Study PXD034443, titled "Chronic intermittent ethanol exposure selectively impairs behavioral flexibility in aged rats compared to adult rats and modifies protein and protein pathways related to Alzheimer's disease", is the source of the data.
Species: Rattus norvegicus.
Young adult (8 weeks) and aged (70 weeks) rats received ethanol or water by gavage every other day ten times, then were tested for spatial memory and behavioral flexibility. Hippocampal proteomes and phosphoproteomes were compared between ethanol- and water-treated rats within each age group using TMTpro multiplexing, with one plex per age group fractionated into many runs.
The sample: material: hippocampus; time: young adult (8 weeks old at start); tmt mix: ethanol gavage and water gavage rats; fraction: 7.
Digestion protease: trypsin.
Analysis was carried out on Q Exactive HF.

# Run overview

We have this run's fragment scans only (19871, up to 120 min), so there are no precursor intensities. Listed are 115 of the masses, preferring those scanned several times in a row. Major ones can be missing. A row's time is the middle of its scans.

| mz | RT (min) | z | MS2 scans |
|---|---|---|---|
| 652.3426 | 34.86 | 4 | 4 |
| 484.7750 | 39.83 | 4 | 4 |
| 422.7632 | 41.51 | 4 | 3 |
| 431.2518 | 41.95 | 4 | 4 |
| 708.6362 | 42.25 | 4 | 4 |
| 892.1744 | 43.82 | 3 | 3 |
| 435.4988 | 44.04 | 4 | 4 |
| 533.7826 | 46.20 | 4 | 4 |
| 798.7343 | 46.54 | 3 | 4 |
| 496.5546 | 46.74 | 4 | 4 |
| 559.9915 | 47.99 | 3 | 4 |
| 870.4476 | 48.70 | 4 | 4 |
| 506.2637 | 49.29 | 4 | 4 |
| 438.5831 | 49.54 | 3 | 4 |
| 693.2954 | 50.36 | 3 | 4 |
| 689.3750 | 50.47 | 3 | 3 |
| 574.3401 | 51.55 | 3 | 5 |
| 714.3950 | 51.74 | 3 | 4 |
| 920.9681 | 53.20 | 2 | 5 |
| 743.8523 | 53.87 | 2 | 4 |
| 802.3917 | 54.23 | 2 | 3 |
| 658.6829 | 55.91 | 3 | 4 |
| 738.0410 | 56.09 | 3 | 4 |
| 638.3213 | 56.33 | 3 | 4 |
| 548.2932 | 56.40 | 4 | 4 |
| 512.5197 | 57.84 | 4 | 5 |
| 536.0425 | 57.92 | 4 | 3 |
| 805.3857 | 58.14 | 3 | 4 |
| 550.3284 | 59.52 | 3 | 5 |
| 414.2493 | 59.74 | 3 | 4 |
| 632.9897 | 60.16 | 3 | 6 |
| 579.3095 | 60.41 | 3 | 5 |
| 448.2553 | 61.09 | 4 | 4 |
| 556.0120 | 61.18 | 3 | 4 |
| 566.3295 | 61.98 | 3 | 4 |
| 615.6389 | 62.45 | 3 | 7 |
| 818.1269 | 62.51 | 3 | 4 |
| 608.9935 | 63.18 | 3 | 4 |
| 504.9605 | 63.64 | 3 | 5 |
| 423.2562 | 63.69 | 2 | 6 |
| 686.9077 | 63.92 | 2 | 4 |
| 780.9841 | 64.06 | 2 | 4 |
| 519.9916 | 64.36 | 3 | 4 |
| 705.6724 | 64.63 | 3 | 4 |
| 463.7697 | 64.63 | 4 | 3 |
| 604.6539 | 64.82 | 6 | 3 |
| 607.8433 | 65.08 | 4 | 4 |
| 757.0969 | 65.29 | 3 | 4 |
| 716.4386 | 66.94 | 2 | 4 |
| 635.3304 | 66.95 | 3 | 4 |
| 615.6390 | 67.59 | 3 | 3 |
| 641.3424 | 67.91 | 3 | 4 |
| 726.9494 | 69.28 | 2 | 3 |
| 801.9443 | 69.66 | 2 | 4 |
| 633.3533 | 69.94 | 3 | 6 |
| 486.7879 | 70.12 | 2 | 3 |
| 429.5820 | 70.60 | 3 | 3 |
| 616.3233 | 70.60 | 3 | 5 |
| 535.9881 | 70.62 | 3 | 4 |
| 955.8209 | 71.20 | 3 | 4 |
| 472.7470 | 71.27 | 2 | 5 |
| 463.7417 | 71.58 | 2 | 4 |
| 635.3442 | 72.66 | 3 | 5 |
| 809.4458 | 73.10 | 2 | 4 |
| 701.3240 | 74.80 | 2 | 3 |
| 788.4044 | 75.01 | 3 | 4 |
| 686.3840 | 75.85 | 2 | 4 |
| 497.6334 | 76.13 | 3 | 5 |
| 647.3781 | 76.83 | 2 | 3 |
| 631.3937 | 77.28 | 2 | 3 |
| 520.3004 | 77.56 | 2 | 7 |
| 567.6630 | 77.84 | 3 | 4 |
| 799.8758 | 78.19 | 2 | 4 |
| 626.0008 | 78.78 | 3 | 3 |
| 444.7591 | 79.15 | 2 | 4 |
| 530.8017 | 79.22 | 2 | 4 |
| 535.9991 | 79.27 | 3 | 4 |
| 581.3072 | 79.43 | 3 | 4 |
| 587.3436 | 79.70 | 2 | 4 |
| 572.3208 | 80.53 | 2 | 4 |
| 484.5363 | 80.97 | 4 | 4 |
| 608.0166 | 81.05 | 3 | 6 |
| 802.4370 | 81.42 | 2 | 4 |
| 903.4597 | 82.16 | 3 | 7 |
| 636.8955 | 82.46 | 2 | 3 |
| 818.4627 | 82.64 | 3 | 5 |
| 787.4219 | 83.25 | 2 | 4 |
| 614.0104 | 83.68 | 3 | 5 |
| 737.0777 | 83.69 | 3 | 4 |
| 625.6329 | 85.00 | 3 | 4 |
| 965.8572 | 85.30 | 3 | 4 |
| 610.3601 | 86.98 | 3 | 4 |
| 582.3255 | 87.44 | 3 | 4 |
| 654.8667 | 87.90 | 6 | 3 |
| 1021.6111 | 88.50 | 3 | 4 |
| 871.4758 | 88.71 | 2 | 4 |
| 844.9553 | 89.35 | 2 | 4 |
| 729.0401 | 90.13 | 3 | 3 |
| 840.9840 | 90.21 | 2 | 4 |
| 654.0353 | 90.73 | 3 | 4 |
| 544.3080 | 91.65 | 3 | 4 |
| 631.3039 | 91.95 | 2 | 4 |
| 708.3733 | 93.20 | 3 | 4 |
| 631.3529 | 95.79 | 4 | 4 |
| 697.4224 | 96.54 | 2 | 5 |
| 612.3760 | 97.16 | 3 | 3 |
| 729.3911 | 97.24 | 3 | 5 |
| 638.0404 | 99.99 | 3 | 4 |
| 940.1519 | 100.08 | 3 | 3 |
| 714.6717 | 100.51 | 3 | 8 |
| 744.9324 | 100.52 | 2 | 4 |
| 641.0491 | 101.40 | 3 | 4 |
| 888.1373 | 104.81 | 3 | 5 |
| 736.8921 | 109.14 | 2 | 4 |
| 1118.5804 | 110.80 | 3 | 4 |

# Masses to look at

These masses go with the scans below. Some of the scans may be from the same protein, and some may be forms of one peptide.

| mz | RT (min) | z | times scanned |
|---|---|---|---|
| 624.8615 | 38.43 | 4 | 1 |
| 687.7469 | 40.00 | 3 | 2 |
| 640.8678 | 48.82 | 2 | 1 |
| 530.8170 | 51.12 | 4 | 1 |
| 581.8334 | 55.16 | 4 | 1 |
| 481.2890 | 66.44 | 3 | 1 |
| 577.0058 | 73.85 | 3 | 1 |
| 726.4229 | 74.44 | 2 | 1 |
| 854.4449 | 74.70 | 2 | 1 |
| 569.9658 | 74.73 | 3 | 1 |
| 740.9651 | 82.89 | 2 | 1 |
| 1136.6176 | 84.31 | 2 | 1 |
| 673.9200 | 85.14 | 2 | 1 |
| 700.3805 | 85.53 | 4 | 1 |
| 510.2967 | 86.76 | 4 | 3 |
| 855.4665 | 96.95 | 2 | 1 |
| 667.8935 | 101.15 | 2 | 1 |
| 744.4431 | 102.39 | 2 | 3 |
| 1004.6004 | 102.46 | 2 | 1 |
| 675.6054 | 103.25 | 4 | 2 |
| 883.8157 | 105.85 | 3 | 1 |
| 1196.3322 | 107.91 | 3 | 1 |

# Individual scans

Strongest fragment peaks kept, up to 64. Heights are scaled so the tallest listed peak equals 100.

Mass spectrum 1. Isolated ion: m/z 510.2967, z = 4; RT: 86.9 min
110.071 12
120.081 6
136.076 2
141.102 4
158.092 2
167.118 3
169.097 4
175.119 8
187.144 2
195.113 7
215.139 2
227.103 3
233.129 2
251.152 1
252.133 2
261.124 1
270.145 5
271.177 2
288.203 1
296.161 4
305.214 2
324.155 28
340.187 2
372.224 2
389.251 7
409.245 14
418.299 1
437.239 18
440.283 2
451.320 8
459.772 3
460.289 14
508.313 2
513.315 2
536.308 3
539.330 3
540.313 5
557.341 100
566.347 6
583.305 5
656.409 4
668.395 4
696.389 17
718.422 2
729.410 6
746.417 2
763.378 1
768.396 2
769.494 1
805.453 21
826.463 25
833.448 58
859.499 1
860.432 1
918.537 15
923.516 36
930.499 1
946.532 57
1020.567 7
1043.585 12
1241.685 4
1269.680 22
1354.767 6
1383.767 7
Leading candidate: [TMTpro]-DYLHLPPEIVPATLR
ID confidence: 0.99
Peaks accounted for:
110.071 12 Imm-H
120.081 6 ?
136.076 2 Imm-Y
141.102 4 int PA-CO
158.092 2 y(1)-NH3
167.118 3 int PP-CO
169.097 4 int PA
175.119 8 y(1)
187.144 2 int TL-CO
195.113 7 int PP
215.139 2 int TL
227.103 3 int PE
233.129 2 ?
251.152 1 int LH
252.133 2 int PAT-H2O
261.124 1 ?
270.145 5 int PAT
271.177 2 y(2)-NH3
288.203 1 y(2)
296.161 4 ?
305.214 2 intact tag
324.155 28 int PPE
340.187 2 int PEI
372.224 2 y(3)-NH3
389.251 7 y(3)
409.245 14 ?
418.299 1 ?
437.239 18 int LPPE
440.283 2 ?
451.320 8 ?
459.772 3 ?
460.289 14 y(4)
508.313 2 ?
513.315 2 ?
536.308 3 int PPEIV
539.330 3 y(5)-H2O
540.313 5 y(14)+++
557.341 100 y(5)
566.347 6 ?
583.305 5 b(2)
656.409 4 y(6)
668.395 4 a(3)
696.389 17 b(3)
718.422 2 ?
729.410 6 ?
746.417 2 ?
763.378 1 ?
768.396 2 ?
769.494 1 y(7)
805.453 21 a(4)
826.463 25 ?
833.448 58 b(4)
859.499 1 ?
860.432 1 ?
918.537 15 a(5)
923.516 36 ?
930.499 1 ?
946.532 57 b(5)
1020.567 7 ?
1043.585 12 b(6)
1241.685 4 a(8)
1269.680 22 b(8)
1354.767 6 ?
1383.767 7 ?

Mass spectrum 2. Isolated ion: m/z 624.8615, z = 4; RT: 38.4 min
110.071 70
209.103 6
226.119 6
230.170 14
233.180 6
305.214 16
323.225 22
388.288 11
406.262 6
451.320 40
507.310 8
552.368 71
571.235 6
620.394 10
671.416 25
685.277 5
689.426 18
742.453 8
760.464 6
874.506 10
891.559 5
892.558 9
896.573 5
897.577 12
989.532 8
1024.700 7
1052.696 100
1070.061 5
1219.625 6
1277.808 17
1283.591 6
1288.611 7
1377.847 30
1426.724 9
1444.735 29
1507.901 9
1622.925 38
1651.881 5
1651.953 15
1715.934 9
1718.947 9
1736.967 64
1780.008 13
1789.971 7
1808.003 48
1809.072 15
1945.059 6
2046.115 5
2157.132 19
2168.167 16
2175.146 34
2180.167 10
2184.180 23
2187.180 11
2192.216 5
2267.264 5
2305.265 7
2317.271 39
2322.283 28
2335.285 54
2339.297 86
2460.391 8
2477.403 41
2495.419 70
Leading candidate: [TMTpro]-TTIK[TMTpro]PQTEN[Deamidated]NAHTK[TMTpro]
ID confidence: 0.95
Peaks accounted for:
110.071 70 Imm-H
209.103 6 int AH
226.119 6 int PQ
230.170 14 ?
233.180 6 ?
305.214 16 intact tag
323.225 22 ?
388.288 11 ?
406.262 6 b(1)
451.320 40 y(1)
507.310 8 b(2)
552.368 71 y(2)
571.235 6 int PQTEN[Deamidated]
620.394 10 b(3)
671.416 25 y(3)-H2O
685.277 5 int PQTEN[Deamidated]N
689.426 18 y(3)
742.453 8 y(4)-H2O
760.464 6 y(4)
874.506 10 y(5)
891.559 5 ?
892.558 9 ?
896.573 5 ?
897.577 12 ?
989.532 8 y(6)
1024.700 7 a(4)
1052.696 100 b(4)
1070.061 5 ?
1219.625 6 y(8)
1277.808 17 b(6)
1283.591 6 ?
1288.611 7 ?
1377.847 30 ?
1426.724 9 y(10)-H2O
1444.735 29 y(10)
1507.901 9 b(8)
1622.925 38 b(9)
1651.881 5 ?
1651.953 15 ?
1715.934 9 ?
1718.947 9 b(10)-H2O
1736.967 64 b(10)
1780.008 13 a(11)
1789.971 7 ?
1808.003 48 b(11)
1809.072 15 ?
1945.059 6 b(12)
2046.115 5 b(13)
2157.132 19 ?
2168.167 16 ?
2175.146 34 ?
2180.167 10 ?
2184.180 23 ?
2187.180 11 ?
2192.216 5 ?
2267.264 5 ?
2305.265 7 ?
2317.271 39 ?
2322.283 28 ?
2335.285 54 ?
2339.297 86 ?
2460.391 8 ?
2477.403 41 ?
2495.419 70 ?

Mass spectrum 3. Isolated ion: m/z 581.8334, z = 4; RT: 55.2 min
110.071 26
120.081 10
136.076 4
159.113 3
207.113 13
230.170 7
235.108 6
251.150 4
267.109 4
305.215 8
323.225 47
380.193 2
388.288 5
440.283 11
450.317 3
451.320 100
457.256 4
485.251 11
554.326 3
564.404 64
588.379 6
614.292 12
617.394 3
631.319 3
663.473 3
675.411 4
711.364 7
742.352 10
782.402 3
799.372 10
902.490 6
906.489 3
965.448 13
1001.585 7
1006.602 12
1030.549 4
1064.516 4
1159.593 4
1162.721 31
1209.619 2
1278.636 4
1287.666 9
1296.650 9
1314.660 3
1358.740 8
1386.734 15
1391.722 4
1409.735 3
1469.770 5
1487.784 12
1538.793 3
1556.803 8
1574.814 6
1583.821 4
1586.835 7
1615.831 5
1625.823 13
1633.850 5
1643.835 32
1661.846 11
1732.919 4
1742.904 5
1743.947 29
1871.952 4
Leading candidate: [TMTpro]-SFIHEQGPSVTSSVIK[TMTpro]
ID confidence: 0.90
Peaks accounted for:
110.071 26 Imm-H
120.081 10 Imm-F
136.076 4 ?
159.113 3 ?
207.113 13 ?
230.170 7 ?
235.108 6 ?
251.150 4 int IH
267.109 4 int HE
305.215 8 intact tag
323.225 47 ?
380.193 2 int IHE
388.288 5 ?
440.283 11 ?
450.317 3 ?
451.320 100 y(1)
457.256 4 ?
485.251 11 ?
554.326 3 ?
564.404 64 y(2)
588.379 6 ?
614.292 12 ?
617.394 3 ?
631.319 3 ?
663.473 3 y(3)
675.411 4 ?
711.364 7 ?
742.352 10 ?
782.402 3 ?
799.372 10 ?
902.490 6 ?
906.489 3 ?
965.448 13 ?
1001.585 7 ?
1006.602 12 ?
1030.549 4 ?
1064.516 4 ?
1159.593 4 ?
1162.721 31 ?
1209.619 2 ?
1278.636 4 ?
1287.666 9 b(9)
1296.650 9 ?
1314.660 3 ?
1358.740 8 a(10)
1386.734 15 b(10)
1391.722 4 ?
1409.735 3 ?
1469.770 5 b(11)-H2O
1487.784 12 b(11)
1538.793 3 ?
1556.803 8 b(12)-H2O
1574.814 6 b(12)
1583.821 4 ?
1586.835 7 ?
1615.831 5 ?
1625.823 13 ?
1633.850 5 a(13)
1643.835 32 b(13)-H2O
1661.846 11 b(13)
1732.919 4 ?
1742.904 5 b(14)-H2O
1743.947 29 ?
1871.952 4 ?

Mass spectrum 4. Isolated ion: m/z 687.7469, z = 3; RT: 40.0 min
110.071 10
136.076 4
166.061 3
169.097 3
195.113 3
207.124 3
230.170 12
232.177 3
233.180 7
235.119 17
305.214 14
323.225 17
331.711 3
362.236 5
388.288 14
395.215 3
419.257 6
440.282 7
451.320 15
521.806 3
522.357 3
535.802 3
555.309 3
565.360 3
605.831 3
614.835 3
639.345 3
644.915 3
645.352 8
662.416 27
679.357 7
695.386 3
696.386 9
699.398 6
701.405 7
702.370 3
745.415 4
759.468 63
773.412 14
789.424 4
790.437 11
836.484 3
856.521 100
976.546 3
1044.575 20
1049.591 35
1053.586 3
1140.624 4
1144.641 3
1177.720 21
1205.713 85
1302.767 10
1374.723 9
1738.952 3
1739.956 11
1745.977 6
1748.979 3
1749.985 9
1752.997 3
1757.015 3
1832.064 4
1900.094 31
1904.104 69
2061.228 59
Leading candidate: [TMTpro]-GGPEGAK[TMTpro]PPPNK[TMTpro]
ID confidence: 0.99
Peaks accounted for:
110.071 10 ?
136.076 4 ?
166.061 3 ?
169.097 3 ?
195.113 3 int PP
207.124 3 ?
230.170 12 ?
232.177 3 ?
233.180 7 ?
235.119 17 ?
305.214 14 intact tag
323.225 17 ?
331.711 3 y(3)++
362.236 5 b(1)
388.288 14 ?
395.215 3 ?
419.257 6 b(2)
440.282 7 ?
451.320 15 y(1)
521.806 3 ?
522.357 3 ?
535.802 3 ?
555.309 3 ?
565.360 3 y(2)
605.831 3 ?
614.835 3 ?
639.345 3 ?
644.915 3 y(6)++
645.352 8 b(4)
662.416 27 y(3)
679.357 7 ?
695.386 3 ?
696.386 9 ?
699.398 6 ?
701.405 7 ?
702.370 3 b(5)
745.415 4 a(6)
759.468 63 y(4)
773.412 14 b(6)
789.424 4 ?
790.437 11 ?
836.484 3 ?
856.521 100 y(5)
976.546 3 ?
1044.575 20 ?
1049.591 35 ?
1053.586 3 ?
1140.624 4 ?
1144.641 3 ?
1177.720 21 a(7)
1205.713 85 b(7)
1302.767 10 b(8)
1374.723 9 ?
1738.952 3 ?
1739.956 11 ?
1745.977 6 ?
1748.979 3 ?
1749.985 9 ?
1752.997 3 ?
1757.015 3 ?
1832.064 4 ?
1900.094 31 ?
1904.104 69 ?
2061.228 59 p

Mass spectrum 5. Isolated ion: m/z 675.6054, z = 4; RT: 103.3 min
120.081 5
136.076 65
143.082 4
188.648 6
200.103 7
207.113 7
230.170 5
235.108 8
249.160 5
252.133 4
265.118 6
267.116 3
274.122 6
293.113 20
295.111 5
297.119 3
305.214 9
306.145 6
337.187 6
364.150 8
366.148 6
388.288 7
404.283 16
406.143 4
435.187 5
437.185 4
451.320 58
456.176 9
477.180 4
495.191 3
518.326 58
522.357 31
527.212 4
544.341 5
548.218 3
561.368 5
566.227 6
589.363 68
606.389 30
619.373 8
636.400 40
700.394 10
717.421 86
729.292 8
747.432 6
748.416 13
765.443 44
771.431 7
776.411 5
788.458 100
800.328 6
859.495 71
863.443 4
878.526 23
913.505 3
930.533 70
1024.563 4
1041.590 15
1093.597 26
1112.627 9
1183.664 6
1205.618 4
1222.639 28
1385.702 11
Leading candidate: [TMTpro]-VNAQAAAYEYMAAYIENAK[TMTpro]
ID confidence: 0.99
Peaks accounted for:
120.081 5 ?
136.076 65 Imm-Y
143.082 4 int AA
188.648 6 ?
200.103 7 int AQ
207.113 7 int AY-CO
230.170 5 ?
235.108 8 int AY
249.160 5 ?
252.133 4 ?
265.118 6 int YE-CO
267.116 3 int YM-CO
274.122 6 int MAA
293.113 20 int YE
295.111 5 int YM
297.119 3 ?
305.214 9 intact tag
306.145 6 int AAY
337.187 6 ?
364.150 8 int AYE
366.148 6 int YMA
388.288 7 ?
404.283 16 b(1)
406.143 4 ?
435.187 5 int AAYE
437.185 4 int YMAA
451.320 58 y(1)
456.176 9 int YEY
477.180 4 ?
495.191 3 int EYMA
518.326 58 b(2)
522.357 31 y(2)
527.212 4 int AYEY
544.341 5 ?
548.218 3 ?
561.368 5 a(3)
566.227 6 ?
589.363 68 b(3)
606.389 30 ?
619.373 8 y(3)-NH3
636.400 40 y(3)
700.394 10 b(4)-NH3
717.421 86 b(4)
729.292 8 ?
747.432 6 y(4)-H2O
748.416 13 y(4)-NH3
765.443 44 y(4)
771.431 7 b(5)-NH3
776.411 5 ?
788.458 100 b(5)
800.328 6 ?
859.495 71 b(6)
863.443 4 ?
878.526 23 y(5)
913.505 3 b(7)-NH3
930.533 70 b(7)
1024.563 4 y(6)-NH3
1041.590 15 y(6)
1093.597 26 b(8)
1112.627 9 y(7)
1183.664 6 y(8)
1205.618 4 b(9)-NH3
1222.639 28 b(9)
1385.702 11 b(10)

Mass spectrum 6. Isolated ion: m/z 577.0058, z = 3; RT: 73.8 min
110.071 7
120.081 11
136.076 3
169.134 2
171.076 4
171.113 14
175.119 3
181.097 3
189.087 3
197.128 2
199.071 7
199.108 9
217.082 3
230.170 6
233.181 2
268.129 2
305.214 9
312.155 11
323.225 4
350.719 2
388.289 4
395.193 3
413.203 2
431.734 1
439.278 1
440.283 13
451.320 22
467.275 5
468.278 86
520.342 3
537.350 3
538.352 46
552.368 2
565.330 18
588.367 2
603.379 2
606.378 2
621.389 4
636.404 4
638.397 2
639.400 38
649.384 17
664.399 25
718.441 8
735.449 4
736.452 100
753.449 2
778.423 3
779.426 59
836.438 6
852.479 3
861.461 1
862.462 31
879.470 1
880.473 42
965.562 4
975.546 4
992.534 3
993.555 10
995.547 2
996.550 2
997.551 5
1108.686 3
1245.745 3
Leading candidate: [TMTpro]-YPVDTLPTSK[TMTpro]
ID confidence: 0.99
Peaks accounted for:
110.071 7 ?
120.081 11 ?
136.076 3 Imm-Y
169.134 2 int PV-CO
171.076 4 int TS-H2O
171.113 14 int PT-CO
175.119 3 ?
181.097 3 int PT-H2O
189.087 3 int TS
197.128 2 int PV
199.071 7 int DT-H2O
199.108 9 int PT
217.082 3 int DT
230.170 6 ?
233.181 2 ?
268.129 2 ?
305.214 9 intact tag
312.155 11 int PVD
323.225 4 ?
350.719 2 ?
388.289 4 ?
395.193 3 ?
413.203 2 int PVDT
431.734 1 ?
439.278 1 ?
440.283 13 a(1)
451.320 22 y(1)
467.275 5 ?
468.278 86 b(1)
520.342 3 y(2)-H2O
537.350 3 ?
538.352 46 y(2)
552.368 2 ?
565.330 18 b(2)
588.367 2 ?
603.379 2 ?
606.378 2 ?
621.389 4 y(3)-H2O
636.404 4 a(3)
638.397 2 ?
639.400 38 y(3)
649.384 17 ?
664.399 25 b(3)
718.441 8 y(4)-H2O
735.449 4 ?
736.452 100 y(4)
753.449 2 ?
778.423 3 ?
779.426 59 b(4)
836.438 6 ?
852.479 3 a(5)
861.461 1 ?
862.462 31 b(5)-H2O
879.470 1 ?
880.473 42 b(5)
965.562 4 a(6)
975.546 4 b(6)-H2O
992.534 3 ?
993.555 10 b(6)
995.547 2 ?
996.550 2 ?
997.551 5 ?
1108.686 3 ?
1245.745 3 ?

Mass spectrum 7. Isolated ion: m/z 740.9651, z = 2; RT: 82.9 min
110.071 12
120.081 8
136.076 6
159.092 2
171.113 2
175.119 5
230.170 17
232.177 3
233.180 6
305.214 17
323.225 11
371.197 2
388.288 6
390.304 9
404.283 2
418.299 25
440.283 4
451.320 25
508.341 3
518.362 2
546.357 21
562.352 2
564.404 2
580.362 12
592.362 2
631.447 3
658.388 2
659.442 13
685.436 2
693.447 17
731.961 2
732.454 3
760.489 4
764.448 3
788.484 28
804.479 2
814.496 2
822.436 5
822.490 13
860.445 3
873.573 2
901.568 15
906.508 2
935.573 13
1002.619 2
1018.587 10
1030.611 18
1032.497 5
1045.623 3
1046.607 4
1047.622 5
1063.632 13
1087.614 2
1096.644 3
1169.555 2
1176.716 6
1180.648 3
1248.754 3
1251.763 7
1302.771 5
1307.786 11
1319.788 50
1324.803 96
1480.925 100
Leading candidate: [TMTpro]-LQLELEK[TMTpro]
ID confidence: 0.99
Peaks accounted for:
110.071 12 ?
120.081 8 ?
136.076 6 ?
159.092 2 ?
171.113 2 ?
175.119 5 ?
230.170 17 ?
232.177 3 ?
233.180 6 ?
305.214 17 intact tag
323.225 11 ?
371.197 2 ?
388.288 6 ?
390.304 9 a(1)
404.283 2 ?
418.299 25 b(1)
440.283 4 ?
451.320 25 y(1)
508.341 3 ?
518.362 2 a(2)
546.357 21 b(2)
562.352 2 y(2)-H2O
564.404 2 ?
580.362 12 y(2)
592.362 2 ?
631.447 3 a(3)
658.388 2 ?
659.442 13 b(3)
685.436 2 ?
693.447 17 y(3)
731.961 2 p-H2O++
732.454 3 p-NH3++
760.489 4 a(4)
764.448 3 ?
788.484 28 b(4)
804.479 2 y(4)-H2O
814.496 2 ?
822.436 5 ?
822.490 13 y(4)
860.445 3 ?
873.573 2 a(5)
901.568 15 b(5)
906.508 2 ?
935.573 13 y(5)
1002.619 2 a(6)
1018.587 10 ?
1030.611 18 b(6)
1032.497 5 ?
1045.623 3 y(6)-H2O
1046.607 4 y(6)-NH3
1047.622 5 ?
1063.632 13 y(6)
1087.614 2 ?
1096.644 3 ?
1169.555 2 ?
1176.716 6 ?
1180.648 3 ?
1248.754 3 ?
1251.763 7 ?
1302.771 5 ?
1307.786 11 ?
1319.788 50 ?
1324.803 96 ?
1480.925 100 p

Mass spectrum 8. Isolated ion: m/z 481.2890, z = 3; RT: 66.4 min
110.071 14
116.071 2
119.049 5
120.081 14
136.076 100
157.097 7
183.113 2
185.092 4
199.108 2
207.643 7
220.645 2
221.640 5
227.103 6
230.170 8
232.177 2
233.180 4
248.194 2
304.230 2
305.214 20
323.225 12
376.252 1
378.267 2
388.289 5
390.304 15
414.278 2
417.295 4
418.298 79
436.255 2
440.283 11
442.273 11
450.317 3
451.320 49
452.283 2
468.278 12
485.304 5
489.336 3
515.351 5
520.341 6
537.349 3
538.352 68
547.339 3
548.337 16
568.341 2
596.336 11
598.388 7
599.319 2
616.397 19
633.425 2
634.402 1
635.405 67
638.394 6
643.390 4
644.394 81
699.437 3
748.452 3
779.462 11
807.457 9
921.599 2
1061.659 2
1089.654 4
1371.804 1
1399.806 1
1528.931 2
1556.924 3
Leading candidate: [TMTpro]-LPEYPSK[TMTpro]
ID confidence: 0.99
Peaks accounted for:
110.071 14 ?
116.071 2 ?
119.049 5 ?
120.081 14 ?
136.076 100 Imm-Y
157.097 7 int PS-CO
183.113 2 ?
185.092 4 int PS
199.108 2 int PE-CO
207.643 7 ?
220.645 2 ?
221.640 5 ?
227.103 6 int PE
230.170 8 ?
232.177 2 ?
233.180 4 ?
248.194 2 ?
304.230 2 ?
305.214 20 intact tag
323.225 12 ?
376.252 1 ?
378.267 2 ?
388.289 5 ?
390.304 15 a(1)
414.278 2 ?
417.295 4 ?
418.298 79 b(1)
436.255 2 ?
440.283 11 ?
442.273 11 ?
450.317 3 ?
451.320 49 y(1)
452.283 2 ?
468.278 12 ?
485.304 5 ?
489.336 3 ?
515.351 5 b(2)
520.341 6 y(2)-H2O
537.349 3 ?
538.352 68 y(2)
547.339 3 ?
548.337 16 ?
568.341 2 ?
596.336 11 ?
598.388 7 ?
599.319 2 ?
616.397 19 a(3)
633.425 2 ?
634.402 1 ?
635.405 67 y(3)
638.394 6 ?
643.390 4 ?
644.394 81 b(3)
699.437 3 ?
748.452 3 ?
779.462 11 a(4)
807.457 9 b(4)
921.599 2 ?
1061.659 2 ?
1089.654 4 ?
1371.804 1 ?
1399.806 1 ?
1528.931 2 ?
1556.924 3 ?

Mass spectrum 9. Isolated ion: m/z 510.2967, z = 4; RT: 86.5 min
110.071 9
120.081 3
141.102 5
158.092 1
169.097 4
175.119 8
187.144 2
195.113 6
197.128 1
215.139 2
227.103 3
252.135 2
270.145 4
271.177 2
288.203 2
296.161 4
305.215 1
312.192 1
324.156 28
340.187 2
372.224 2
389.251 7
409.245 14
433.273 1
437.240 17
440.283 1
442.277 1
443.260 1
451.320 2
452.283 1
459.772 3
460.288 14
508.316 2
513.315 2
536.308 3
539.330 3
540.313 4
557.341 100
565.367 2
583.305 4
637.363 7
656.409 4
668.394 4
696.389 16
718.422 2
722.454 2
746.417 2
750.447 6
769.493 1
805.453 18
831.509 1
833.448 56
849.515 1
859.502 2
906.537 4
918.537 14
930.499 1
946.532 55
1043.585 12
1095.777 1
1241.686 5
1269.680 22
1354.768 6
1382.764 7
The same precursor as scan 1 and at about the same time. Recurring here: scan 1's y(1), y(2), y(3), y(4), y(5), y(6), y(7) and y(14)+++.
Leading candidate: [TMTpro]-DYLHLPPEIVPATLR
ID confidence: 0.99
Peaks accounted for:
110.071 9 Imm-H
120.081 3 ?
141.102 5 int PA-CO
158.092 1 y(1)-NH3
169.097 4 int PA
175.119 8 y(1)
187.144 2 int TL-CO
195.113 6 int PP
197.128 1 int VP
215.139 2 int TL
227.103 3 int PE
252.135 2 int PAT-H2O
270.145 4 int PAT
271.177 2 y(2)-NH3
288.203 2 y(2)
296.161 4 ?
305.215 1 intact tag
312.192 1 ?
324.156 28 int PPE
340.187 2 int PEI
372.224 2 y(3)-NH3
389.251 7 y(3)
409.245 14 ?
433.273 1 ?
437.240 17 int LPPE
440.283 1 ?
442.277 1 y(4)-H2O
443.260 1 y(4)-NH3
451.320 2 ?
452.283 1 ?
459.772 3 ?
460.288 14 y(4)
508.316 2 ?
513.315 2 ?
536.308 3 int PPEIV
539.330 3 y(5)-H2O
540.313 4 y(14)+++
557.341 100 y(5)
565.367 2 ?
583.305 4 b(2)
637.363 7 ?
656.409 4 y(6)
668.394 4 a(3)
696.389 16 b(3)
718.422 2 ?
722.454 2 ?
746.417 2 ?
750.447 6 ?
769.493 1 y(7)
805.453 18 a(4)
831.509 1 ?
833.448 56 b(4)
849.515 1 ?
859.502 2 ?
906.537 4 ?
918.537 14 a(5)
930.499 1 ?
946.532 55 b(5)
1043.585 12 b(6)
1095.777 1 ?
1241.686 5 a(8)
1269.680 22 b(8)
1354.768 6 a(9)
1382.764 7 b(9)

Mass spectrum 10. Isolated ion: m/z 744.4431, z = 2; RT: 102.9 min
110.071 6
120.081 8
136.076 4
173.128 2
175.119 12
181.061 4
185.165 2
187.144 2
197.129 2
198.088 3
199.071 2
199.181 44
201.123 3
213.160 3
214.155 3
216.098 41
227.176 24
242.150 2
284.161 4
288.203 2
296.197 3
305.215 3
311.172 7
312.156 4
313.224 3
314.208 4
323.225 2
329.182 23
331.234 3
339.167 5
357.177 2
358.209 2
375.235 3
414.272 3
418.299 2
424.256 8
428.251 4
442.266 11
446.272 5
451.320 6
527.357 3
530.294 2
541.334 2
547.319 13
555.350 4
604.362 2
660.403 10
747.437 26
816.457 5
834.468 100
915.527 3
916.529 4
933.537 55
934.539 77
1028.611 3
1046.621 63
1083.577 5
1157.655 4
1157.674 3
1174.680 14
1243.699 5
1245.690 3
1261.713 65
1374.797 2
Leading candidate: unidentified

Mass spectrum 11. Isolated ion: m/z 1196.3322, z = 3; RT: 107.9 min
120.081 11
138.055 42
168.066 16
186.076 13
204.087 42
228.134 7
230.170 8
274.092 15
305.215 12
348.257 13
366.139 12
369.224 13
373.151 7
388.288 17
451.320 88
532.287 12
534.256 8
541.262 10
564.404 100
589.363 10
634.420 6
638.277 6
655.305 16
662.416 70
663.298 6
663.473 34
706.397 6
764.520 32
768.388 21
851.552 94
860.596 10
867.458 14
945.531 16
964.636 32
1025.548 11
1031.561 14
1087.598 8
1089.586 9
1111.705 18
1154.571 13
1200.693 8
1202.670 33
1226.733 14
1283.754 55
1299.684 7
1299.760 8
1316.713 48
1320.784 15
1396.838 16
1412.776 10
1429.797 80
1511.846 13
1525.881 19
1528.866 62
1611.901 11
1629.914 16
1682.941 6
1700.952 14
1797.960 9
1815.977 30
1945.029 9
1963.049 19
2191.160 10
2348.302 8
Leading candidate: TQK[TMTpro]PGESGINIVTADFVELGDFISTVIK[TMTpro]
ID confidence: 0.99
Peaks accounted for:
120.081 11 Imm-F
138.055 42 ?
168.066 16 ?
186.076 13 ?
204.087 42 ?
228.134 7 int IN
230.170 8 ?
274.092 15 ?
305.215 12 intact tag
348.257 13 ?
366.139 12 ?
369.224 13 ?
373.151 7 ?
388.288 17 ?
451.320 88 y(1)
532.287 12 ?
534.256 8 ?
541.262 10 int PGESGI
564.404 100 y(2)
589.363 10 ?
634.420 6 a(3)
638.277 6 ?
655.305 16 ?
662.416 70 b(3)
663.298 6 ?
663.473 34 y(3)
706.397 6 b(11)-H2O++
764.520 32 y(4)
768.388 21 ?
851.552 94 y(5)
860.596 10 ?
867.458 14 ?
945.531 16 b(6)
964.636 32 y(6)
1025.548 11 ?
1031.561 14 b(17)++
1087.598 8 ?
1089.586 9 b(8)
1111.705 18 y(7)
1154.571 13 ?
1200.693 8 ?
1202.670 33 b(9)
1226.733 14 y(8)
1283.754 55 y(9)
1299.684 7 b(10)-NH3
1299.760 8 ?
1316.713 48 b(10)
1320.784 15 ?
1396.838 16 y(10)
1412.776 10 b(11)-NH3
1429.797 80 b(11)
1511.846 13 b(12)-NH3
1525.881 19 y(11)
1528.866 62 b(12)
1611.901 11 b(13)-H2O
1629.914 16 b(13)
1682.941 6 b(14)-H2O
1700.952 14 b(14)
1797.960 9 b(15)-H2O
1815.977 30 b(15)
1945.029 9 b(16)-H2O
1963.049 19 b(16)
2191.160 10 b(18)
2348.302 8 ?

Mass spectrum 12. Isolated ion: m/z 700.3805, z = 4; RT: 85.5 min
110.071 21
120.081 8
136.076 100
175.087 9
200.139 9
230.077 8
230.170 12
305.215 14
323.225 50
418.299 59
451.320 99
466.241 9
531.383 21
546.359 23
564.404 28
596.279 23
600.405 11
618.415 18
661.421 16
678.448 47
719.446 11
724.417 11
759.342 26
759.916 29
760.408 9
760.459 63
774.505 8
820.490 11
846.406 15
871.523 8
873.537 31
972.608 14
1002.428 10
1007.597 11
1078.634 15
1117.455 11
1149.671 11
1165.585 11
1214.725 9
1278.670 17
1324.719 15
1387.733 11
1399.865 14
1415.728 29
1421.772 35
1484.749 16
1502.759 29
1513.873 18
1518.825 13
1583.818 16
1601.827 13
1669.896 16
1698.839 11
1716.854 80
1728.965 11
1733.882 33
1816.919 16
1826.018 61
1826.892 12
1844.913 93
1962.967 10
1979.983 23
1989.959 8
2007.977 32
Leading candidate: [TMTpro]-NDLSIC[Carbamidomethyl]GTLHSVDQYLNIK[TMTpro]
ID confidence: 0.95
Peaks accounted for:
110.071 21 Imm-H
120.081 8 ?
136.076 100 Imm-Y
175.087 9 ?
200.139 9 ?
230.077 8 ?
230.170 12 ?
305.215 14 intact tag
323.225 50 ?
418.299 59 ?
451.320 99 y(1)
466.241 9 ?
531.383 21 ?
546.359 23 ?
564.404 28 y(2)
596.279 23 ?
600.405 11 ?
618.415 18 ?
661.421 16 y(3)-NH3
678.448 47 y(3)
719.446 11 ?
724.417 11 ?
759.342 26 ?
759.916 29 ?
760.408 9 ?
760.459 63 ?
774.505 8 y(4)-NH3
820.490 11 ?
846.406 15 ?
871.523 8 ?
873.537 31 ?
972.608 14 ?
1002.428 10 ?
1007.597 11 ?
1078.634 15 ?
1117.455 11 ?
1149.671 11 ?
1165.585 11 b(8)
1214.725 9 ?
1278.670 17 b(9)
1324.719 15 ?
1387.733 11 a(10)
1399.865 14 ?
1415.728 29 b(10)
1421.772 35 ?
1484.749 16 b(11)-H2O
1502.759 29 b(11)
1513.873 18 ?
1518.825 13 ?
1583.818 16 b(12)-H2O
1601.827 13 b(12)
1669.896 16 ?
1698.839 11 b(13)-H2O
1716.854 80 b(13)
1728.965 11 ?
1733.882 33 ?
1816.919 16 a(14)
1826.018 61 ?
1826.892 12 b(14)-H2O
1844.913 93 b(14)
1962.967 10 ?
1979.983 23 a(15)
1989.959 8 b(15)-H2O
2007.977 32 b(15)
Likely interfering peptide: [TMTpro]-LPPASTPTSPSSPGLSPVPPPDK[TMTpro]VDGFSR/5 at m/z 699.99, with y(4) 466.241, b(6) 871.523, y(9) 1324.719, y(10) 1421.772, y(11) 1518.825

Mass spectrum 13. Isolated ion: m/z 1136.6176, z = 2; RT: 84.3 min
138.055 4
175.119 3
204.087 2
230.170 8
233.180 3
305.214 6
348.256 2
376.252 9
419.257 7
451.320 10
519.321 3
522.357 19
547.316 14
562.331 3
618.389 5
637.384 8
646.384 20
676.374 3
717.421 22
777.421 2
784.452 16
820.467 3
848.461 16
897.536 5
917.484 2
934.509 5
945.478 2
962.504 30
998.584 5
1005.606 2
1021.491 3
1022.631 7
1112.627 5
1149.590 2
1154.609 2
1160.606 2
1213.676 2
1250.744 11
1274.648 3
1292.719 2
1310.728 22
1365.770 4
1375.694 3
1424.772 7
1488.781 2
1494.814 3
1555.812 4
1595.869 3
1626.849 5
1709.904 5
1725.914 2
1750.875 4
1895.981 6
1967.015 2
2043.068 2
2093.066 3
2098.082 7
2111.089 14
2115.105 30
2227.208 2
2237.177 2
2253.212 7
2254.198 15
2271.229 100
Leading candidate: [TMTpro]-NQVAMNPTNTIFDAK[TMTpro]
ID confidence: 0.99
Peaks accounted for:
138.055 4 ?
175.119 3 ?
204.087 2 ?
230.170 8 ?
233.180 3 ?
305.214 6 intact tag
348.256 2 ?
376.252 9 ?
419.257 7 b(1)
451.320 10 y(1)
519.321 3 a(2)
522.357 19 y(2)
547.316 14 b(2)
562.331 3 ?
618.389 5 a(3)
637.384 8 y(3)
646.384 20 b(3)
676.374 3 ?
717.421 22 b(4)
777.421 2 ?
784.452 16 y(4)
820.467 3 a(5)
848.461 16 b(5)
897.536 5 y(5)
917.484 2 ?
934.509 5 a(6)
945.478 2 b(6)-NH3
962.504 30 b(6)
998.584 5 y(6)
1005.606 2 ?
1021.491 3 ?
1022.631 7 ?
1112.627 5 y(7)
1149.590 2 ?
1154.609 2 ?
1160.606 2 b(8)
1213.676 2 y(8)
1250.744 11 ?
1274.648 3 b(9)
1292.719 2 y(9)-H2O
1310.728 22 y(9)
1365.770 4 ?
1375.694 3 b(10)
1424.772 7 y(10)
1488.781 2 b(11)
1494.814 3 ?
1555.812 4 y(11)
1595.869 3 ?
1626.849 5 y(12)
1709.904 5 ?
1725.914 2 y(13)
1750.875 4 b(13)
1895.981 6 ?
1967.015 2 ?
2043.068 2 ?
2093.066 3 ?
2098.082 7 ?
2111.089 14 ?
2115.105 30 ?
2227.208 2 ?
2237.177 2 ?
2253.212 7 ?
2254.198 15 ?
2271.229 100 ?

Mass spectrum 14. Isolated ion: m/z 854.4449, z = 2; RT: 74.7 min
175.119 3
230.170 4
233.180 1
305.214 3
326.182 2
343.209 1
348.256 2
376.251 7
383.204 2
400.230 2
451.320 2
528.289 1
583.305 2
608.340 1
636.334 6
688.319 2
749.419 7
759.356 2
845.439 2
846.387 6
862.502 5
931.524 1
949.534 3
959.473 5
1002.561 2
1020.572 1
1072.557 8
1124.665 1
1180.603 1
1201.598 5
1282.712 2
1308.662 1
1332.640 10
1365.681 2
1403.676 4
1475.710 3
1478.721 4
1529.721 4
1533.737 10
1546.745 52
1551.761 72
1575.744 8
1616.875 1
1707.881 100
Leading candidate: [TMTpro]-AMELLSAC[Carbamidomethyl]QGPAR
ID confidence: 0.99
Peaks accounted for:
175.119 3 y(1)
230.170 4 ?
233.180 1 ?
305.214 3 intact tag
326.182 2 y(3)-NH3
343.209 1 y(3)
348.256 2 a(1)
376.251 7 b(1)
383.204 2 y(4)-NH3
400.230 2 y(4)
451.320 2 ?
528.289 1 y(5)
583.305 2 ?
608.340 1 a(3)
636.334 6 b(3)
688.319 2 y(6)
749.419 7 b(4)
759.356 2 y(7)
845.439 2 p-H2O++
846.387 6 y(8)
862.502 5 b(5)
931.524 1 b(6)-H2O
949.534 3 b(6)
959.473 5 y(9)
1002.561 2 b(7)-H2O
1020.572 1 b(7)
1072.557 8 y(10)
1124.665 1 ?
1180.603 1 b(8)
1201.598 5 y(11)
1282.712 2 ?
1308.662 1 b(9)
1332.640 10 y(12)
1365.681 2 b(10)
1403.676 4 ?
1475.710 3 ?
1478.721 4 ?
1529.721 4 ?
1533.737 10 ?
1546.745 52 ?
1551.761 72 ?
1575.744 8 ?
1616.875 1 ?
1707.881 100 p

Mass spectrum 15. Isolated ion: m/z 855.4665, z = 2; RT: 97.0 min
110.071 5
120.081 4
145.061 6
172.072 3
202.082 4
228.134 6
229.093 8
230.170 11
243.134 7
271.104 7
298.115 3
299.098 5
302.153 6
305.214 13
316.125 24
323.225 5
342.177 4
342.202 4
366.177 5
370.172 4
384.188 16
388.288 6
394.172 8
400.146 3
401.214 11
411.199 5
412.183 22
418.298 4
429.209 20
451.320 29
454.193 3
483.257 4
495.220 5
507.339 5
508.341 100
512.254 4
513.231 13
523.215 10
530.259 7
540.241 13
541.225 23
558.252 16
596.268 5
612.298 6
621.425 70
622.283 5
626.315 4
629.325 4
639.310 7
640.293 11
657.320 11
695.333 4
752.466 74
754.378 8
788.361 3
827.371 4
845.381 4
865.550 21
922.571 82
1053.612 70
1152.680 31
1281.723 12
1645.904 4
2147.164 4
Leading candidate: SGGNLEVMGLMLGK[TMTpro]
ID confidence: 0.99
Peaks accounted for:
110.071 5 ?
120.081 4 ?
145.061 6 b(2)
172.072 3 int GN
202.082 4 b(3)
228.134 6 int NL
229.093 8 int GGN
230.170 11 ?
243.134 7 int LE
271.104 7 ?
298.115 3 b(4)-H2O
299.098 5 b(4)-NH3
302.153 6 int MGL
305.214 13 intact tag
316.125 24 b(4)
323.225 5 ?
342.177 4 int GGNL
342.202 4 int LEV
366.177 5 ?
370.172 4 ?
384.188 16 ?
388.288 6 ?
394.172 8 ?
400.146 3 ?
401.214 11 a(5)
411.199 5 b(5)-H2O
412.183 22 b(5)-NH3
418.298 4 ?
429.209 20 b(5)
451.320 29 y(1)
454.193 3 ?
483.257 4 ?
495.220 5 ?
507.339 5 ?
508.341 100 y(2)
512.254 4 ?
513.231 13 ?
523.215 10 ?
530.259 7 a(6)
540.241 13 b(6)-H2O
541.225 23 b(6)-NH3
558.252 16 b(6)
596.268 5 ?
612.298 6 ?
621.425 70 y(3)
622.283 5 ?
626.315 4 ?
629.325 4 a(7)
639.310 7 b(7)-H2O
640.293 11 b(7)-NH3
657.320 11 b(7)
695.333 4 ?
752.466 74 y(4)
754.378 8 ?
788.361 3 b(8)
827.371 4 b(9)-H2O
845.381 4 b(9)
865.550 21 y(5)
922.571 82 y(6)
1053.612 70 y(7)
1152.680 31 y(8)
1281.723 12 y(9)
1645.904 4 ?
2147.164 4 ?

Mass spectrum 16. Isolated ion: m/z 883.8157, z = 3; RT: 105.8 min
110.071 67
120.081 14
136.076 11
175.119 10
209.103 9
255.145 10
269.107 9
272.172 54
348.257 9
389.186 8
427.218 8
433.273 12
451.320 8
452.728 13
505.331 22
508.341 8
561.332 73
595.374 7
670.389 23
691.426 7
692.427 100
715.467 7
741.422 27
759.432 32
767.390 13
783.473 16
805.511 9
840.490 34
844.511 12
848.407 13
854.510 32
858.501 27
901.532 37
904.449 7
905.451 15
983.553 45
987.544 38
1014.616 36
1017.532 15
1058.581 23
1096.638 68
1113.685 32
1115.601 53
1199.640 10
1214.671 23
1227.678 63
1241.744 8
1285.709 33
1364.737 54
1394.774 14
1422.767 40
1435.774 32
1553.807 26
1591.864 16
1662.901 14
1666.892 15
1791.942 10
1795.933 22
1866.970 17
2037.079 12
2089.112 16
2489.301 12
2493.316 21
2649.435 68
Leading candidate: [TMTpro]-GAQPTVEAGVAHMIEALGVLEPR
ID confidence: 0.99
Peaks accounted for:
110.071 67 Imm-H
120.081 14 ?
136.076 11 ?
175.119 10 y(1)
209.103 9 int AH
255.145 10 y(2)-NH3
269.107 9 int HM
272.172 54 y(2)
348.257 9 ?
389.186 8 ?
427.218 8 int PTVE
433.273 12 b(2)
451.320 8 ?
452.728 13 ?
505.331 22 ?
508.341 8 ?
561.332 73 b(3)
595.374 7 ?
670.389 23 y(6)
691.426 7 ?
692.427 100 ?
715.467 7 ?
741.422 27 b(5)-H2O
759.432 32 b(5)
767.390 13 ?
783.473 16 y(7)
805.511 9 ?
840.490 34 b(6)-H2O
844.511 12 ?
848.407 13 ?
854.510 32 y(8)
858.501 27 b(6)
901.532 37 ?
904.449 7 ?
905.451 15 ?
983.553 45 y(9)
987.544 38 b(7)
1014.616 36 ?
1017.532 15 ?
1058.581 23 b(8)
1096.638 68 y(10)
1113.685 32 ?
1115.601 53 b(9)
1199.640 10 ?
1214.671 23 b(10)
1227.678 63 y(11)
1241.744 8 ?
1285.709 33 b(11)
1364.737 54 y(12)
1394.774 14 a(12)
1422.767 40 b(12)
1435.774 32 y(13)
1553.807 26 b(13)
1591.864 16 y(15)
1662.901 14 y(16)
1666.892 15 b(14)
1791.942 10 y(17)
1795.933 22 b(15)
1866.970 17 b(16)
2037.079 12 b(18)
2089.112 16 y(20)
2489.301 12 ?
2493.316 21 ?
2649.435 68 p

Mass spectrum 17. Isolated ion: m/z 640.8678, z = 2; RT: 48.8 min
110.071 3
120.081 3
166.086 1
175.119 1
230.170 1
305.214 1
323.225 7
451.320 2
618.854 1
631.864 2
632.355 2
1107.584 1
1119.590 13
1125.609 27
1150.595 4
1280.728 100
Leading candidate: [TMTpro]-PTYNVAVGR
ID confidence: 0.60
Lower-ranked matches: other (prob. 0.40)
Peaks accounted for:
110.071 3 ?
120.081 3 ?
166.086 1 ?
175.119 1 y(1)
230.170 1 ?
305.214 1 intact tag
323.225 7 ?
451.320 2 ?
618.854 1 ?
631.864 2 p-H2O++
632.355 2 p-NH3++
1107.584 1 ?
1119.590 13 ?
1125.609 27 ?
1150.595 4 ?
1280.728 100 p

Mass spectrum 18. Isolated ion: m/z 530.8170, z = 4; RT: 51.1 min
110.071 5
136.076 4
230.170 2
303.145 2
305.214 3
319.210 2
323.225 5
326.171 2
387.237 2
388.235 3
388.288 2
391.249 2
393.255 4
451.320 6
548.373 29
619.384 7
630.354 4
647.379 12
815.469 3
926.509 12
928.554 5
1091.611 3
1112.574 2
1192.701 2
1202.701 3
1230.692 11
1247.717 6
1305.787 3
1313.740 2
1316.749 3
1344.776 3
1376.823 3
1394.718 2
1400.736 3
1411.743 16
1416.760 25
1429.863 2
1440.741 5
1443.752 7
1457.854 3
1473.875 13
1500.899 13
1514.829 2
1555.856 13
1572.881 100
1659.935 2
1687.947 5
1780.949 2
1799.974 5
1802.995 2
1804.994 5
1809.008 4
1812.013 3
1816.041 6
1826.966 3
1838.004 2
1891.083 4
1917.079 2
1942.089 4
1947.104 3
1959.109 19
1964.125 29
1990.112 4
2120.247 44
Leading candidate: [TMTpro]-RGEPAIYRPLDPK[TMTpro]
ID confidence: 0.99
Peaks accounted for:
110.071 5 ?
136.076 4 Imm-Y
230.170 2 ?
303.145 2 ?
305.214 3 intact tag
319.210 2 ?
323.225 5 ?
326.171 2 int PLD
387.237 2 ?
388.235 3 ?
388.288 2 ?
391.249 2 ?
393.255 4 ?
451.320 6 y(1)
548.373 29 y(2)
619.384 7 a(3)
630.354 4 b(3)-NH3
647.379 12 b(3)
815.469 3 b(5)
926.509 12 ?
928.554 5 b(6)
1091.611 3 b(7)
1112.574 2 ?
1192.701 2 y(7)
1202.701 3 ?
1230.692 11 b(8)-NH3
1247.717 6 b(8)
1305.787 3 y(8)
1313.740 2 ?
1316.749 3 ?
1344.776 3 b(9)
1376.823 3 y(9)
1394.718 2 ?
1400.736 3 ?
1411.743 16 ?
1416.760 25 ?
1429.863 2 a(10)
1440.741 5 ?
1443.752 7 ?
1457.854 3 b(10)
1473.875 13 y(10)
1500.899 13 ?
1514.829 2 ?
1555.856 13 b(11)-NH3
1572.881 100 b(11)
1659.935 2 y(12)
1687.947 5 ?
1780.949 2 ?
1799.974 5 ?
1802.995 2 ?
1804.994 5 ?
1809.008 4 ?
1812.013 3 ?
1816.041 6 ?
1826.966 3 ?
1838.004 2 ?
1891.083 4 ?
1917.079 2 ?
1942.089 4 ?
1947.104 3 ?
1959.109 19 ?
1964.125 29 ?
1990.112 4 ?
2120.247 44 p

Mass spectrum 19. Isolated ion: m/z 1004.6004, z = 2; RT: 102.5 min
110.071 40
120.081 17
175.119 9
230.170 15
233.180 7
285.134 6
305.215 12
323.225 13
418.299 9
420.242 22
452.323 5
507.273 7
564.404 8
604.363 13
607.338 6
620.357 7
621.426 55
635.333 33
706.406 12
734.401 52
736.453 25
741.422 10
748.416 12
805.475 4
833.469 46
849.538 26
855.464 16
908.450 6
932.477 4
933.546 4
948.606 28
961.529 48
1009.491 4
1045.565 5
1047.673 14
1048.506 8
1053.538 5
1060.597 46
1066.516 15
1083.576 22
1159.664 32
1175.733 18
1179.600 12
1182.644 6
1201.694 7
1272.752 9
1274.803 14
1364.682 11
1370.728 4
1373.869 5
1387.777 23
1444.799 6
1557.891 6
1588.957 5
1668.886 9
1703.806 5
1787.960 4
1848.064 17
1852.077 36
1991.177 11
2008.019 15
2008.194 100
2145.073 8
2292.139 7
Leading candidate: [TMTpro]-DSQVVQVVLDGLK[TMTpro]
ID confidence: 0.99
Peaks accounted for:
110.071 40 ?
120.081 17 ?
175.119 9 ?
230.170 15 ?
233.180 7 ?
285.134 6 ?
305.215 12 intact tag
323.225 13 ?
418.299 9 ?
420.242 22 b(1)
452.323 5 ?
507.273 7 b(2)
564.404 8 y(2)
604.363 13 ?
607.338 6 a(3)
620.357 7 ?
621.426 55 y(3)
635.333 33 b(3)
706.406 12 a(4)
734.401 52 b(4)
736.453 25 y(4)
741.422 10 ?
748.416 12 ?
805.475 4 a(5)
833.469 46 b(5)
849.538 26 y(5)
855.464 16 ?
908.450 6 ?
932.477 4 ?
933.546 4 ?
948.606 28 y(6)
961.529 48 b(6)
1009.491 4 ?
1045.565 5 ?
1047.673 14 y(7)
1048.506 8 ?
1053.538 5 ?
1060.597 46 b(7)
1066.516 15 ?
1083.576 22 ?
1159.664 32 b(8)
1175.733 18 y(8)
1179.600 12 ?
1182.644 6 ?
1201.694 7 ?
1272.752 9 b(9)
1274.803 14 y(9)
1364.682 11 ?
1370.728 4 ?
1373.869 5 y(10)
1387.777 23 b(10)
1444.799 6 b(11)
1557.891 6 b(12)
1588.957 5 y(12)
1668.886 9 ?
1703.806 5 ?
1787.960 4 ?
1848.064 17 ?
1852.077 36 ?
1991.177 11 ?
2008.019 15 ?
2008.194 100 p
2145.073 8 ?
2292.139 7 ?

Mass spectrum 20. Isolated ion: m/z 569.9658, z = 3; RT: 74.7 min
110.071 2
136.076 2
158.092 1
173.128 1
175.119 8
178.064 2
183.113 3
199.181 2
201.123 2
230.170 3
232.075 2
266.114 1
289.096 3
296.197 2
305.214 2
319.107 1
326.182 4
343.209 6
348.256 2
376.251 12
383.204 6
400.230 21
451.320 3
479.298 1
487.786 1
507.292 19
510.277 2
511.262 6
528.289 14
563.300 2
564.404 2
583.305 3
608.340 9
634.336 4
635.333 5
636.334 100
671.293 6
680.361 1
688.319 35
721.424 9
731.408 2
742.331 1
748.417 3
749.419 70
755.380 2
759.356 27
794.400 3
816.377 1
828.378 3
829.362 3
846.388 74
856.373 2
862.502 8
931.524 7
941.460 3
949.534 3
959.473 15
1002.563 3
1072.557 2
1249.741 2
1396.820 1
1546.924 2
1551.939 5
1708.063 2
The same neutral mass as scan 14, in a different charge state and at about the same time. Recurring here: that scan's y(3), y(4), y(5), y(6), y(7), y(8), y(9) and y(10).
Leading candidate: [TMTpro]-AMELLSAC[Carbamidomethyl]QGPAR
ID confidence: 0.99
Peaks accounted for:
110.071 2 ?
136.076 2 ?
158.092 1 y(1)-NH3
173.128 1 int LS-CO
175.119 8 y(1)
178.064 2 ?
183.113 3 int LS-H2O
199.181 2 ?
201.123 2 int LS
230.170 3 ?
232.075 2 int AC[Carbamidomethyl]
266.114 1 ?
289.096 3 int C[Carbamidomethyl]Q
296.197 2 ?
305.214 2 intact tag
319.107 1 int SAC[Carbamidomethyl]
326.182 4 y(3)-NH3
343.209 6 y(3)
348.256 2 a(1)
376.251 12 b(1)
383.204 6 y(4)-NH3
400.230 21 y(4)
451.320 3 ?
479.298 1 a(2)
487.786 1 ?
507.292 19 b(2)
510.277 2 ?
511.262 6 y(5)-NH3
528.289 14 y(5)
563.300 2 ?
564.404 2 ?
583.305 3 ?
608.340 9 a(3)
634.336 4 ?
635.333 5 ?
636.334 100 b(3)
671.293 6 y(6)-NH3
680.361 1 ?
688.319 35 y(6)
721.424 9 a(4)
731.408 2 b(4)-H2O
742.331 1 y(7)-NH3
748.417 3 ?
749.419 70 b(4)
755.380 2 ?
759.356 27 y(7)
794.400 3 ?
816.377 1 ?
828.378 3 y(8)-H2O
829.362 3 y(8)-NH3
846.388 74 y(8)
856.373 2 ?
862.502 8 b(5)
931.524 7 b(6)-H2O
941.460 3 y(9)-H2O
949.534 3 b(6)
959.473 15 y(9)
1002.563 3 b(7)-H2O
1072.557 2 y(10)
1249.741 2 ?
1396.820 1 ?
1546.924 2 ?
1551.939 5 ?
1708.063 2 ?

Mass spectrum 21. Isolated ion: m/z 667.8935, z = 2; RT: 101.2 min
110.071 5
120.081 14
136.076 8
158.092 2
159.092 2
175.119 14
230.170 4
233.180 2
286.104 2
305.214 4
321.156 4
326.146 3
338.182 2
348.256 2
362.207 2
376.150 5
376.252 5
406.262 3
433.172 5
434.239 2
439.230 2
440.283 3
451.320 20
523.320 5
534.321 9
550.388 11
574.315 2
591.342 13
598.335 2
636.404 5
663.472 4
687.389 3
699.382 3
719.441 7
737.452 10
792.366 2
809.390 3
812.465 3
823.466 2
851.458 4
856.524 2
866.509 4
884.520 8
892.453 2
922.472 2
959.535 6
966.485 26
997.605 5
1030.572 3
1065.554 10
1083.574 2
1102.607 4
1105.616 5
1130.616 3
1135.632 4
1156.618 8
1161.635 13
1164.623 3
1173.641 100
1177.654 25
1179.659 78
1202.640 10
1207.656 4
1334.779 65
Leading candidate: [TMTpro]-AFLTFLYR
ID confidence: 0.99
Peaks accounted for:
110.071 5 ?
120.081 14 Imm-F
136.076 8 Imm-Y
158.092 2 y(1)-NH3
159.092 2 ?
175.119 14 y(1)
230.170 4 ?
233.180 2 ?
286.104 2 ?
305.214 4 intact tag
321.156 4 y(2)-NH3
326.146 3 ?
338.182 2 y(2)
348.256 2 a(1)
362.207 2 ?
376.150 5 ?
376.252 5 b(1)
406.262 3 ?
433.172 5 ?
434.239 2 y(3)-NH3
439.230 2 ?
440.283 3 ?
451.320 20 ?
523.320 5 b(2)
534.321 9 ?
550.388 11 ?
574.315 2 ?
591.342 13 ?
598.335 2 y(4)
636.404 5 b(3)
663.472 4 ?
687.389 3 ?
699.382 3 y(5)
719.441 7 b(4)-H2O
737.452 10 b(4)
792.366 2 ?
809.390 3 ?
812.465 3 y(6)
823.466 2 ?
851.458 4 ?
856.524 2 a(5)
866.509 4 b(5)-H2O
884.520 8 b(5)
892.453 2 ?
922.472 2 ?
959.535 6 y(7)
966.485 26 ?
997.605 5 b(6)
1030.572 3 ?
1065.554 10 ?
1083.574 2 ?
1102.607 4 ?
1105.616 5 ?
1130.616 3 ?
1135.632 4 ?
1156.618 8 ?
1161.635 13 ?
1164.623 3 ?
1173.641 100 ?
1177.654 25 ?
1179.659 78 ?
1202.640 10 ?
1207.656 4 ?
1334.779 65 p

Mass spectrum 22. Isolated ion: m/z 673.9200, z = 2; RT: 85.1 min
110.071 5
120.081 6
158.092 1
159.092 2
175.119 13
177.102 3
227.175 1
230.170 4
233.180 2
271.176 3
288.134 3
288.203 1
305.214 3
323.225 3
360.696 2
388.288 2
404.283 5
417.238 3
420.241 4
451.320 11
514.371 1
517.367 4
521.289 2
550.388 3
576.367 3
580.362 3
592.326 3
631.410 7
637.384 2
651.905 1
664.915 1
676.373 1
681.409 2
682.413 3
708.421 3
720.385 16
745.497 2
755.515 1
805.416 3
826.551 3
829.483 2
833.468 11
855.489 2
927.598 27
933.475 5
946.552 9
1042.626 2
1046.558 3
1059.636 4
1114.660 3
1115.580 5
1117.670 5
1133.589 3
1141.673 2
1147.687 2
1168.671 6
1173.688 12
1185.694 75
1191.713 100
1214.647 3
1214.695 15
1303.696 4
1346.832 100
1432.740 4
Leading candidate: [TMTpro]-DTAQILLLR
ID confidence: 0.99
Peaks accounted for:
110.071 5 ?
120.081 6 ?
158.092 1 y(1)-NH3
159.092 2 ?
175.119 13 y(1)
177.102 3 ?
227.175 1 ?
230.170 4 ?
233.180 2 ?
271.176 3 y(2)-NH3
288.134 3 ?
288.203 1 y(2)
305.214 3 intact tag
323.225 3 ?
360.696 2 ?
388.288 2 ?
404.283 5 ?
417.238 3 ?
420.241 4 b(1)
451.320 11 ?
514.371 1 y(4)
517.367 4 ?
521.289 2 b(2)
550.388 3 ?
576.367 3 ?
580.362 3 ?
592.326 3 b(3)
631.410 7 ?
637.384 2 ?
651.905 1 ?
664.915 1 p-H2O++
676.373 1 ?
681.409 2 ?
682.413 3 ?
708.421 3 ?
720.385 16 b(4)
745.497 2 ?
755.515 1 y(6)
805.416 3 ?
826.551 3 y(7)
829.483 2 ?
833.468 11 b(5)
855.489 2 ?
927.598 27 y(8)
933.475 5 ?
946.552 9 b(6)
1042.626 2 ?
1046.558 3 ?
1059.636 4 b(7)
1114.660 3 ?
1115.580 5 ?
1117.670 5 ?
1133.589 3 ?
1141.673 2 ?
1147.687 2 ?
1168.671 6 ?
1173.688 12 ?
1185.694 75 ?
1191.713 100 ?
1214.647 3 ?
1214.695 15 ?
1303.696 4 ?
1346.832 100 p
1432.740 4 ?

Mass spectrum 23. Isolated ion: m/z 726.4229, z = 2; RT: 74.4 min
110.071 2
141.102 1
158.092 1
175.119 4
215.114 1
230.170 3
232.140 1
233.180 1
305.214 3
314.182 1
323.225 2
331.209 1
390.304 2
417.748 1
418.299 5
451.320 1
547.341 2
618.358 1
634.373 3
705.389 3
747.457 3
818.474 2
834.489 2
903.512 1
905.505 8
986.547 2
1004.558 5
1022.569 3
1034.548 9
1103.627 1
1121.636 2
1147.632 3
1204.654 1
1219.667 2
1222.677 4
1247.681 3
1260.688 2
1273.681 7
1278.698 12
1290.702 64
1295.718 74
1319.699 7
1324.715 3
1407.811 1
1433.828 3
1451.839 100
Leading candidate: [TMTpro]-LESISSTVVGR
ID confidence: 0.99
Peaks accounted for:
110.071 2 ?
141.102 1 ?
158.092 1 y(1)-NH3
175.119 4 y(1)
215.114 1 y(2)-NH3
230.170 3 ?
232.140 1 y(2)
233.180 1 ?
305.214 3 intact tag
314.182 1 y(3)-NH3
323.225 2 ?
331.209 1 y(3)
390.304 2 a(1)
417.748 1 ?
418.299 5 b(1)
451.320 1 ?
547.341 2 b(2)
618.358 1 y(6)
634.373 3 b(3)
705.389 3 y(7)
747.457 3 b(4)
818.474 2 y(8)
834.489 2 b(5)
903.512 1 b(6)-H2O
905.505 8 y(9)
986.547 2 ?
1004.558 5 b(7)-H2O
1022.569 3 b(7)
1034.548 9 y(10)
1103.627 1 b(8)-H2O
1121.636 2 b(8)
1147.632 3 ?
1204.654 1 ?
1219.667 2 ?
1222.677 4 ?
1247.681 3 ?
1260.688 2 ?
1273.681 7 ?
1278.698 12 ?
1290.702 64 ?
1295.718 74 ?
1319.699 7 ?
1324.715 3 ?
1407.811 1 ?
1433.828 3 ?
1451.839 100 p

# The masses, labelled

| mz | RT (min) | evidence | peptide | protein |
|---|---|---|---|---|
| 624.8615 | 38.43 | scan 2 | [TMTpro]-TTIK[TMTpro]PQTEN[Deamidated]NAHTK[TMTpro] | Btbd8 |
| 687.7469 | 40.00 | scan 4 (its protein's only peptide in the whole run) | [TMTpro]-GGPEGAK[TMTpro]PPPNK[TMTpro] | Frmpd3 (rests on one peptide) |
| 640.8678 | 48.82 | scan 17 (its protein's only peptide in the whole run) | [TMTpro]-PTYNVAVGR (uncertain) | Pfn2, if the peptide is right (rests on one peptide) |
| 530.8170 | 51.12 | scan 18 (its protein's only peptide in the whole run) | [TMTpro]-RGEPAIYRPLDPK[TMTpro] | Stau2 (rests on one peptide) |
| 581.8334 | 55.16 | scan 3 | [TMTpro]-SFIHEQGPSVTSSVIK[TMTpro] | Btbd8 |
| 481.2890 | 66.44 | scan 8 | [TMTpro]-LPEYPSK[TMTpro] | Hace1 |
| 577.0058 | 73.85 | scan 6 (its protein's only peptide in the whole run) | [TMTpro]-YPVDTLPTSK[TMTpro] | Lclat1 (rests on one peptide) |
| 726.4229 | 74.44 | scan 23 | [TMTpro]-LESISSTVVGR | Btbd8 |
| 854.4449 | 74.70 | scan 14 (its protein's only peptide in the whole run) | [TMTpro]-AMELLSAC[Carbamidomethyl]QGPAR | Nmt2 (rests on one peptide) |
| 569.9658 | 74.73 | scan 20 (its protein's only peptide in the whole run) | [TMTpro]-AMELLSAC[Carbamidomethyl]QGPAR | Nmt2 (rests on one peptide) |
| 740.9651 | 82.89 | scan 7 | [TMTpro]-LQLELEK[TMTpro] | Kif5a |
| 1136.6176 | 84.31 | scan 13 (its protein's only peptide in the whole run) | [TMTpro]-NQVAMNPTNTIFDAK[TMTpro] | Hspa2 (rests on one peptide) |
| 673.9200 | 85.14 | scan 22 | [TMTpro]-DTAQILLLR | Hace1 |
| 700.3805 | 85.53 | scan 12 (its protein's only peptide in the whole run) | [TMTpro]-NDLSIC[Carbamidomethyl]GTLHSVDQYLNIK[TMTpro] | Lsm2 (rests on one peptide) |
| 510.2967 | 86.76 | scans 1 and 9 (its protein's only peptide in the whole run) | [TMTpro]-DYLHLPPEIVPATLR | Rps10 (rests on one peptide) |
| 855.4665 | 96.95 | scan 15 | SGGNLEVMGLMLGK[TMTpro] | Cops5 |
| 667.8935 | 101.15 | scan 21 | [TMTpro]-AFLTFLYR | Dennd4b |
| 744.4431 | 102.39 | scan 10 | unknown | - |
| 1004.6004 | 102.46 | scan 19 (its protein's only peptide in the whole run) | [TMTpro]-DSQVVQVVLDGLK[TMTpro] | Kpna3 (rests on one peptide) |
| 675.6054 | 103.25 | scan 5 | [TMTpro]-VNAQAAAYEYMAAYIENAK[TMTpro] | Cops5 |
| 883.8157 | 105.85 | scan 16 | [TMTpro]-GAQPTVEAGVAHMIEALGVLEPR | Dennd4b |
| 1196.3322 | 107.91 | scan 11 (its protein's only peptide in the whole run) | TQK[TMTpro]PGESGINIVTADFVELGDFISTVIK[TMTpro] | Plcxd3 (rests on one peptide) |

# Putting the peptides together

- Scans 2, 3 and 23: 3 peptides of BTB/POZ domain-containing protein 8 (Btbd8, D4A0X3). These scans cover residues 627-651 and 786-801 of its 1749 residues.
- Scans 5 and 15: 2 peptides of COP9 signalosome complex subunit 5 (Cops5, F7EUU4). These scans cover residues 126-139 and 162-180 of its 389 residues.
- Scans 8 and 22: 2 peptides of E3 ubiquitin-protein ligase HACE1 (Hace1, D3ZBM7). These scans cover residues 211-219 and 882-888 of its 909 residues.
- Scans 16 and 21: 2 peptides of DENN domain containing 4B (Dennd4b, F1LTT7). These scans cover residues 343-350 and 982-1004 of its 1514 residues.